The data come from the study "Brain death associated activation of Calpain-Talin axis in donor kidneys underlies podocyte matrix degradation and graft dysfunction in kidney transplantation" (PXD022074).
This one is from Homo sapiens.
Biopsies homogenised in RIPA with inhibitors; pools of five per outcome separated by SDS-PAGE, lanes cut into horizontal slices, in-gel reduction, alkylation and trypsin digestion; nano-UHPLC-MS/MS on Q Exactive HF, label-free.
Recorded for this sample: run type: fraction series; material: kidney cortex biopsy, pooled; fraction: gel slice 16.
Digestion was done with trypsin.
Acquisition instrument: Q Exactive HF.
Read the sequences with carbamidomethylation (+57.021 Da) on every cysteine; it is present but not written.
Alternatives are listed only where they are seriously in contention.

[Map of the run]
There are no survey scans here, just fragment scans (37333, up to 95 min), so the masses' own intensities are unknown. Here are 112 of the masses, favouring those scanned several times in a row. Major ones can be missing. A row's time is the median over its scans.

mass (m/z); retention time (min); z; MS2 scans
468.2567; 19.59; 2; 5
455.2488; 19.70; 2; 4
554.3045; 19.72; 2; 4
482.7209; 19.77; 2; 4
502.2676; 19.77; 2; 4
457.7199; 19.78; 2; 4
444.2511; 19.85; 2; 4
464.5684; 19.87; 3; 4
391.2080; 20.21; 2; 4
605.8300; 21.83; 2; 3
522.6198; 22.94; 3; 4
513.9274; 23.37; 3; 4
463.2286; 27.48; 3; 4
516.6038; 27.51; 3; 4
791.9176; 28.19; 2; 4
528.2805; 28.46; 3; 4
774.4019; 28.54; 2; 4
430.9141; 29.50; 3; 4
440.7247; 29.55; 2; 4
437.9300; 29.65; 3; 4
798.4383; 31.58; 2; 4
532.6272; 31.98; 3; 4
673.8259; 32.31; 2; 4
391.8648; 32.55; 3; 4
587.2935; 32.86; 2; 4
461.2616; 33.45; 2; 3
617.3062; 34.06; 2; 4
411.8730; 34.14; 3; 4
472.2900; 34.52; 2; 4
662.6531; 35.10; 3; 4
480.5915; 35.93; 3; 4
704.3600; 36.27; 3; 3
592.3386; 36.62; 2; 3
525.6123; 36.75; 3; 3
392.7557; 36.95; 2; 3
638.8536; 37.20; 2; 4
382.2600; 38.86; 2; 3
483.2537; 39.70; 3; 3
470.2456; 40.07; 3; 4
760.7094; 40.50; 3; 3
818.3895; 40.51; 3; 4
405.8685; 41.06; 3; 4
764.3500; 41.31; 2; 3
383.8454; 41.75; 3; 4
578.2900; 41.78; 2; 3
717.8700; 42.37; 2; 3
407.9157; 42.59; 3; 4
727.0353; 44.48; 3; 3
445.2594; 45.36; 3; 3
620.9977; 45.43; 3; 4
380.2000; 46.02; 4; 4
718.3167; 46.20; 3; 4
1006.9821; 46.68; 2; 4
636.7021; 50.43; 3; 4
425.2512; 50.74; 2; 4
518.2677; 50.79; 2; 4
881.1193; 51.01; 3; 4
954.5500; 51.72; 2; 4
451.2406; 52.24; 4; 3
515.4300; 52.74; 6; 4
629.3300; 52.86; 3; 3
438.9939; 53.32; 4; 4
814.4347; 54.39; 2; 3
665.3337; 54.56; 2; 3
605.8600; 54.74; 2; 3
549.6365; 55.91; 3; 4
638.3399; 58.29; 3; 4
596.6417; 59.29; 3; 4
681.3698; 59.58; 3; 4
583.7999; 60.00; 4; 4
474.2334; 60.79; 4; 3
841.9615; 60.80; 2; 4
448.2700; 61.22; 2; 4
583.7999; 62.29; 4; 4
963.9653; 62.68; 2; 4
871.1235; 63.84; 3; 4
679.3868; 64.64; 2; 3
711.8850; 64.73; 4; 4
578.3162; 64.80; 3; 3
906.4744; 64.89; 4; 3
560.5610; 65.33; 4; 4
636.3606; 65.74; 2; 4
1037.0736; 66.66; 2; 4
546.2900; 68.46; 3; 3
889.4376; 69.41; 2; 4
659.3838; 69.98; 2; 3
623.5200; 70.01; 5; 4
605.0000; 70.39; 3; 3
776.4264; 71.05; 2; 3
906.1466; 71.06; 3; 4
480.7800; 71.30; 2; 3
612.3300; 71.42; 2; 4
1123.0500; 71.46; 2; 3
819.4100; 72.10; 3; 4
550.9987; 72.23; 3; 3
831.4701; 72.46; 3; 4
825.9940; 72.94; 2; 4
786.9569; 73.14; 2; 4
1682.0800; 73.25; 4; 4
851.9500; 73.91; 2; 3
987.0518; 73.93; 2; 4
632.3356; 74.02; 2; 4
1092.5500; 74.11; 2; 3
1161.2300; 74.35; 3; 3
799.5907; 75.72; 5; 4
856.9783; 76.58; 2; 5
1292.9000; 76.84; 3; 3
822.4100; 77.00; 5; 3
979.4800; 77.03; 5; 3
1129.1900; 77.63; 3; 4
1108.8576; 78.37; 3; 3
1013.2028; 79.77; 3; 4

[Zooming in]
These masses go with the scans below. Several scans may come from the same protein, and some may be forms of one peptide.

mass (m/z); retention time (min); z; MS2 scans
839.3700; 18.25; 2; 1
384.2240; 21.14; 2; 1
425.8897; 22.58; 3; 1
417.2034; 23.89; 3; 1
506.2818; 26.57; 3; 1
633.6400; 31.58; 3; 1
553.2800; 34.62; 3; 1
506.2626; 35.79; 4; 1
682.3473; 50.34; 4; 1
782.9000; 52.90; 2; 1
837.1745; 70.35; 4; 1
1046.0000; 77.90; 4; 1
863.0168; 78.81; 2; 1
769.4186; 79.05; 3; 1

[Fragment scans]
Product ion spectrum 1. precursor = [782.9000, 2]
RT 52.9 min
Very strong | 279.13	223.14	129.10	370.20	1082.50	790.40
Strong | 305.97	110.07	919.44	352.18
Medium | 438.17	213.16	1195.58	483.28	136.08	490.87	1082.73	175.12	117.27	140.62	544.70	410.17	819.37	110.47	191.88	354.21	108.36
Candidate: not identified

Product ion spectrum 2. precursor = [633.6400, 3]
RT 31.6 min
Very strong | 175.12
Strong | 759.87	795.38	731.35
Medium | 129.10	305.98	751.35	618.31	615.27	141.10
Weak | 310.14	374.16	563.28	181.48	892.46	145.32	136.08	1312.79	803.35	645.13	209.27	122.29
Candidate: (pyro)-QTPAGPETEEEPYRRR (prob. 90%)
Fragment ions: 136.08 [imm Y]; 175.12 [y1]; 310.14 [b3]; 618.31 [y9++]; 731.35 [y11++]; 751.35 [y12-NH3++]; 759.87 [y12++]; 795.38 [y13++]

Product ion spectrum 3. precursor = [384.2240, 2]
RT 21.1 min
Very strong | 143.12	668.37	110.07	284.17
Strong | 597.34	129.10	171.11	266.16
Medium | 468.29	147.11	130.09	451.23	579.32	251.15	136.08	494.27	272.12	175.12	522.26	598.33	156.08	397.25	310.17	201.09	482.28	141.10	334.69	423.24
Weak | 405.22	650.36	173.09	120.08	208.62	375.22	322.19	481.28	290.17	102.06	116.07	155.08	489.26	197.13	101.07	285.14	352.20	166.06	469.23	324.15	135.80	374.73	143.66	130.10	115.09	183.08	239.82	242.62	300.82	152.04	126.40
Candidate: VAEALHK (prob. 99%)
Fragment ions: 102.06 [imm E]; 110.07 [imm H]; 129.10 [y1-H2O]; 130.09 [y1-NH3]; 143.12 [a2]; 147.11 [y1]; 171.11 [b2]; 173.09 [int(AE-CO)]; 183.08 [int(AE-H2O)]; 201.09 [int(AE)]; 251.15 [int(LH)]; 266.16 [y2-H2O]; 272.12 [int(AEA)]; 284.17 [y2]; 290.17 [y5-H2O++]; 322.19 [int(ALH)]; 334.69 [y6++]; 375.22 [parent-H2O++]; 397.25 [y3]; 451.23 [int(EALH)]; 468.29 [y4]; 579.32 [y5-H2O]; 597.34 [y5]; 650.36 [y6-H2O]; 668.37 [y6]

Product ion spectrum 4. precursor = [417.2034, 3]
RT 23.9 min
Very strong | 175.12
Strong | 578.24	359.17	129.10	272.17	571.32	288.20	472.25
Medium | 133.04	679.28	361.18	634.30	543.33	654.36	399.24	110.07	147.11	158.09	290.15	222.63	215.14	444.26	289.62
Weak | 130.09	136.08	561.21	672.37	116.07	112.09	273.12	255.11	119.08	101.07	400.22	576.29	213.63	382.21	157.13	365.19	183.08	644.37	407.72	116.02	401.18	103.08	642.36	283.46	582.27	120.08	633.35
Candidate: SDRIVTCGADR (prob. 99%)
Fragment ions: 112.09 [imm R-NH3]; 133.04 [imm C(cam)]; 158.09 [y1-NH3]; 175.12 [y1]; 273.12 [y2-NH3]; 289.62 [y5++]; 290.15 [y2]; 359.17 [b3]; 361.18 [y3]; 401.18 [y4-NH3]; 444.26 [a4]; 472.25 [b4]; 543.33 [a5]; 561.21 [y5-NH3]; 571.32 [b5]; 578.24 [y5]; 644.37 [a6]; 654.36 [b6-H2O]; 672.37 [b6]

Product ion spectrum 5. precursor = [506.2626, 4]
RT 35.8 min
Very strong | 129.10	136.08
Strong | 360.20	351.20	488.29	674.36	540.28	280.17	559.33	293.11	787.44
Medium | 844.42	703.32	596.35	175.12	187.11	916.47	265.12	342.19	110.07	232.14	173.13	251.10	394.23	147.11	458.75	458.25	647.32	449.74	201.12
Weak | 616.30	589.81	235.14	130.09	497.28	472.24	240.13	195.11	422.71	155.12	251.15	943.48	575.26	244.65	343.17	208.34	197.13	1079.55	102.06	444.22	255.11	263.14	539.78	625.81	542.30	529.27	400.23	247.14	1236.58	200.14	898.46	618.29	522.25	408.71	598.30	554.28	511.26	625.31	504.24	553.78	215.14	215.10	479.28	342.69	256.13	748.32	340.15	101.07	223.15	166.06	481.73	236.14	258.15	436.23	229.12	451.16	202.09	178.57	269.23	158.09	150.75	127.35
Candidate: unidentified

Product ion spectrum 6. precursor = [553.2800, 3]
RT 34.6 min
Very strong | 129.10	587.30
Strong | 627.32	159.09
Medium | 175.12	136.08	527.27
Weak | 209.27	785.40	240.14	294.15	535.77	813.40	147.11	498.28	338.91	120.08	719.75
Candidate: GRGNLEWKEPPSMR at M+1 (prob. 90%)
Fragment ions: 159.09 [imm W]; 175.12 [y1]; 294.15 [y5++]; 498.28 [b5]; 535.77 [b9++]; 587.30 [y5]; 627.32 [b6]; 785.40 [a7]; 813.40 [b7]

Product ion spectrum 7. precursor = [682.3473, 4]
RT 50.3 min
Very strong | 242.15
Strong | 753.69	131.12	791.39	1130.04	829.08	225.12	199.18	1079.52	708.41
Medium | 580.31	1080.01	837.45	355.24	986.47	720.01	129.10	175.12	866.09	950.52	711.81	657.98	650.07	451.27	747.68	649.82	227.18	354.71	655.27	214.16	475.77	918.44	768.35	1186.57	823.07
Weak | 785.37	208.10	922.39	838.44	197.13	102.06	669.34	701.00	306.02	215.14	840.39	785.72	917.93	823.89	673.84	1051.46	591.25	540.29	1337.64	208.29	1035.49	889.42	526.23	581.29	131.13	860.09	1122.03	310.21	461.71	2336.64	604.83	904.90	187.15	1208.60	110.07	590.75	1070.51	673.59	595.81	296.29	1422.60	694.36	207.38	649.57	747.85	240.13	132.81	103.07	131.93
Candidate: LQLLTGEHRPEDEEELEKELYR (prob. 99%)
Fragment ions: 102.06 [imm E]; 110.07 [imm H]; 175.12 [y1]; 187.15 [int(LT-CO)]; 197.13 [int(LT-H2O)]; 199.18 [int(LL-CO)]; 214.16 [a2]; 215.14 [int(LT)]; 225.12 [b2-NH3]; 227.18 [int(LL)]; 242.15 [b2]; 354.71 [y5++]; 355.24 [b3]; 451.27 [y3]; 475.77 [y7++]; 540.29 [y8++]; 580.31 [y4]; 595.81 [y9-H2O++]; 657.98 [y15+++]; 669.34 [y10++]; 701.00 [y16+++]; 708.41 [y5]; 720.01 [y17+++]; 753.69 [y18+++]; 791.39 [y19+++]; 829.08 [y20+++]; 837.45 [y6]; 950.52 [y7]; 986.47 [y15++]; 1070.51 [y17-H2O++]; 1079.52 [y17++]; 1130.04 [y18++]; 1186.57 [y19++]; 1208.60 [y9]; 1337.64 [y10]

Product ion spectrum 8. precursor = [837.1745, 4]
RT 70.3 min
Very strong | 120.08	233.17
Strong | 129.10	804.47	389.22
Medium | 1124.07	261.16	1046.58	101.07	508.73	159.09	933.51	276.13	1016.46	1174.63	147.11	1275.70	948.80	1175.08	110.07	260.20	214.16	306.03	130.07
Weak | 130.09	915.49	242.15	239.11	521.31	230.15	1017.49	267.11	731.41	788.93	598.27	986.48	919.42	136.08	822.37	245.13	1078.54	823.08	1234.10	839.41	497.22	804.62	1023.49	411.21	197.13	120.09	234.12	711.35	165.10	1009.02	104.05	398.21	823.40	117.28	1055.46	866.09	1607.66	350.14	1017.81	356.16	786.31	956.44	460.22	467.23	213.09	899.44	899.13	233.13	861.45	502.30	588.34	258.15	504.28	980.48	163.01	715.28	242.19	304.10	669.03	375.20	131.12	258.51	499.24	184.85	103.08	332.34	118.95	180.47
Candidate: LFQLMVEHTPDEESIDWTKIEPSVNFLK (prob. 99%)
Fragment ions: 101.07 [imm Q]; 104.05 [imm M]; 110.07 [imm H]; 120.08 [imm F]; 129.10 [y1-H2O]; 130.09 [y1-NH3]; 147.11 [y1]; 159.09 [imm W]; 213.09 [int(PD)]; 214.16 [int(QL-CO)]; 230.15 [int(TK)]; 233.17 [a2]; 239.11 [int(HT)]; 242.15 [int(QL)]; 242.19 [y2-H2O]; 245.13 [int(LM)]; 260.20 [y2]; 261.16 [b2]; 267.11 [int(EH)]; 276.13 [int(FQ)]; 375.20 [int(NFL)]; 389.22 [b3]; 398.21 [int(PSVN)]; 467.23 [int(VEHT)]; 497.22 [int(MVEH)]; 502.30 [b4]; 504.28 [y4-NH3]; 521.31 [y4]; 731.41 [y12++]; 788.93 [y13++]; 804.47 [y7]; 861.45 [b7]; 915.49 [y8-H2O]; 933.51 [y8]; 948.80 [y24+++]; 980.48 [b25+++]; 986.48 [y25+++]; 1009.02 [y17-H2O++]; 1046.58 [y9]; 1124.07 [y19++]; 1234.10 [y21-H2O++]

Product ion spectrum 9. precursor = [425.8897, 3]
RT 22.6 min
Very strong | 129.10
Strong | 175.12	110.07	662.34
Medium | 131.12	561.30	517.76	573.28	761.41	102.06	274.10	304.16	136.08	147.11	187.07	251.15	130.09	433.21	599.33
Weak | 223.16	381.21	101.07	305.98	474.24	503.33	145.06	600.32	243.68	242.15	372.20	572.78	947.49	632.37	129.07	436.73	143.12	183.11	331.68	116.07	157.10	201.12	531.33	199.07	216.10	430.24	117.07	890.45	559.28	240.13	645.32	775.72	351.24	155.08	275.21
Candidate: LQSGEVTKEER (prob. 99%)
Fragment ions: 101.07 [imm Q]; 102.06 [imm E]; 175.12 [y1]; 242.15 [b2]; 274.10 [int(SGE)]; 304.16 [y2]; 331.68 [y5++]; 372.20 [y6-H2O++]; 381.21 [y6++]; 433.21 [y3]; 436.73 [y7-H2O++]; 474.24 [y8++]; 517.76 [y9++]; 561.30 [y4]; 572.78 [y10-H2O++]; 573.28 [y10-NH3++]; 645.32 [y5-NH3]; 662.34 [y5]; 761.41 [y6]; 890.45 [y7]; 947.49 [y8]

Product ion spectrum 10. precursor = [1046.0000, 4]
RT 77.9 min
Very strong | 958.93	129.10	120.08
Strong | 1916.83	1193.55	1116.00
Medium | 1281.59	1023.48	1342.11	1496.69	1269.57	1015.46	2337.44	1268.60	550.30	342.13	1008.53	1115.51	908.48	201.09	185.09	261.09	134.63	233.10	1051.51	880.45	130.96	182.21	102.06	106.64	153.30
Candidate: VKGYDNLFAMEIDPSLGVAELPDEFFEEDNMLSMGKK at M+2 (prob. 90%)
Fragment ions: 102.06 [imm E]; 120.08 [imm F]; 129.10 [y1-H2O]; 185.09 [int(PS)]; 201.09 [int(AE)]; 233.10 [int(ME-CO)]; 261.09 [int(ME)]; 342.13 [int(PDE)]; 550.30 [y5]; 908.48 [y8]; 958.93 [y16++]; 1008.53 [b9]; 1015.46 [y17++]; 1023.48 [y9]; 1115.51 [y19++]; 1193.55 [y21++]; 1268.60 [b11]; 1281.59 [y11]; 1496.69 [b13]; 1916.83 [y16]

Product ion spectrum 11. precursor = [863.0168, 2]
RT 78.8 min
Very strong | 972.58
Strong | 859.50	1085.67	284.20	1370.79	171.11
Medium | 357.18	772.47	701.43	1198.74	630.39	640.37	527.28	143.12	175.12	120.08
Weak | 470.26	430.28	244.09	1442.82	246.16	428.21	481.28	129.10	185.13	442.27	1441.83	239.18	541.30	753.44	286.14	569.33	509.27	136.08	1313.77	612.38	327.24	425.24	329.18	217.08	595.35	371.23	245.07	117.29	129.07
Candidate: AVLAGDLILSAASIALAR (prob. 99%)
Fragment ions: 129.07 [int(AG)]; 143.12 [a2]; 171.11 [b2]; 175.12 [y1]; 185.13 [int(LA)]; 244.09 [int(AGD)]; 246.16 [y2]; 284.20 [b3]; 286.14 [int(GDL)]; 357.18 [int(LAGD)]; 430.28 [y4]; 509.27 [b6-H2O]; 527.28 [b6]; 612.38 [y6-H2O]; 630.39 [y6]; 640.37 [b7]; 701.43 [y7]; 753.44 [b8]; 772.47 [y8]; 859.50 [y9]; 972.58 [y10]; 1085.67 [y11]; 1198.74 [y12]; 1313.77 [y13]; 1370.79 [y14]; 1441.83 [y15]

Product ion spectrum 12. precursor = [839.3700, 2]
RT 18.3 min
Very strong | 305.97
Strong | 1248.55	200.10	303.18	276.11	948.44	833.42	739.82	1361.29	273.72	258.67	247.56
Candidate: AQTEGNEDSEGKEQR (prob. 90%)
Fragment ions: 200.10 [b2]; 303.18 [y2]; 739.82 [y13++]; 833.42 [y7]; 948.44 [y8]; 1248.55 [y11]

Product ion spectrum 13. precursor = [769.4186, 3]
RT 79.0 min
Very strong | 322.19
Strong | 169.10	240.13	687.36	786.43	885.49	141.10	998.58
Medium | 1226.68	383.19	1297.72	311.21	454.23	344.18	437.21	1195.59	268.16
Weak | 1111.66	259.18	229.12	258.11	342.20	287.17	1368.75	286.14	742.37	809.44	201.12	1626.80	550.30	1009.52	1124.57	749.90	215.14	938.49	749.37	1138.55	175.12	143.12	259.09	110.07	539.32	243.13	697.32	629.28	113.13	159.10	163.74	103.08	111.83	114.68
Candidate: APAVDLLEEAADLLVVHLDFR (prob. 99%)
Fragment ions: 110.07 [imm H]; 141.10 [a2]; 169.10 [b2]; 175.12 [y1]; 201.12 [int(DL-CO)]; 215.14 [int(LE-CO)]; 229.12 [int(DL)]; 240.13 [b3]; 243.13 [int(LE)]; 258.11 [int(AAD)]; 259.09 [int(EE)]; 268.16 [int(PAV)]; 286.14 [int(AVD)]; 322.19 [y2]; 342.20 [int(DLL)]; 344.18 [y5++]; 383.19 [int(PAVD)]; 437.21 [y3]; 454.23 [b5]; 550.30 [y4]; 687.36 [y5]; 786.43 [y6]; 809.44 [b8]; 885.49 [y7]; 938.49 [b9]; 998.58 [y8]; 1009.52 [b10]; 1111.66 [y9]; 1195.59 [b12]; 1226.68 [y10]; 1297.72 [y11]; 1368.75 [y12]

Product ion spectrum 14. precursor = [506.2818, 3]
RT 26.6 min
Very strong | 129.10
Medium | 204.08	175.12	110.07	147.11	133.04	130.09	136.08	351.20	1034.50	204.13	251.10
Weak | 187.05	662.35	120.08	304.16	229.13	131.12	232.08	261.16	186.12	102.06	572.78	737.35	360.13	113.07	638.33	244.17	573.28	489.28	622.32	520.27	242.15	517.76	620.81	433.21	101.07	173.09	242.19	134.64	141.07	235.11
Relative to scan 9, this peptide measures about 241.18 Da heavier. The peaks in common include scan 9's y1, y2, y3, y5 and y9++.
Candidate: LKLQSGEVTKEER (prob. 98%)
Fragment ions: 101.07 [imm Q]; 102.06 [imm E]; 175.12 [y1]; 242.19 [b2]; 304.16 [y2]; 433.21 [y3]; 517.76 [y9++]; 572.78 [y10-H2O++]; 573.28 [y10-NH3++]; 638.33 [y11++]; 662.35 [y5]; 1034.50 [y9]

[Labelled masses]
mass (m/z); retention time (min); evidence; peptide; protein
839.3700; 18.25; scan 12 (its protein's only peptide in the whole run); AQTEGNEDSEGKEQR; STARD7 (rests on one peptide)
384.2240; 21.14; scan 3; VAEALHK; KIAA1191
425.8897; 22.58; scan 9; LQSGEVTKEER; KIAA1191
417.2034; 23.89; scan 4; SDRIVTCGADR; ARPC1A
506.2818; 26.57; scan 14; LKLQSGEVTKEER; KIAA1191
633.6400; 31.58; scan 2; (pyro)-QTPAGPETEEEPYRRR; MTX1
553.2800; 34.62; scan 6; GRGNLEWKEPPSMR at M+1; FCGRT
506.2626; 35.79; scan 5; unlabelled; -
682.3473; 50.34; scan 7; LQLLTGEHRPEDEEELEKELYR; MTX1
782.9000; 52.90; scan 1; unlabelled; -
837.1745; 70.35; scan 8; LFQLMVEHTPDEESIDWTKIEPSVNFLK; LMAN2
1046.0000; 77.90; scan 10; VKGYDNLFAMEIDPSLGVAELPDEFFEEDNMLSMGKK at M+2; GET3
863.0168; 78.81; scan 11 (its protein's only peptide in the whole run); AVLAGDLILSAASIALAR; PDSS1 (rests on one peptide)
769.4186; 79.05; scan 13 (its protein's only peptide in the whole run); APAVDLLEEAADLLVVHLDFR; PEX26 (rests on one peptide)

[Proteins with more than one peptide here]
- Scans 2 and 7: 2 peptides of Metaxin-1 (MTX1, Q13505). These scans cover residues 300-321 and 403-418 of its 466 residues.
- Scans 3, 9 and 14: 3 peptides of Putative monooxygenase p33MONOX (KIAA1191, Q96A73). These scans cover residues 148-167 of its 305 residues.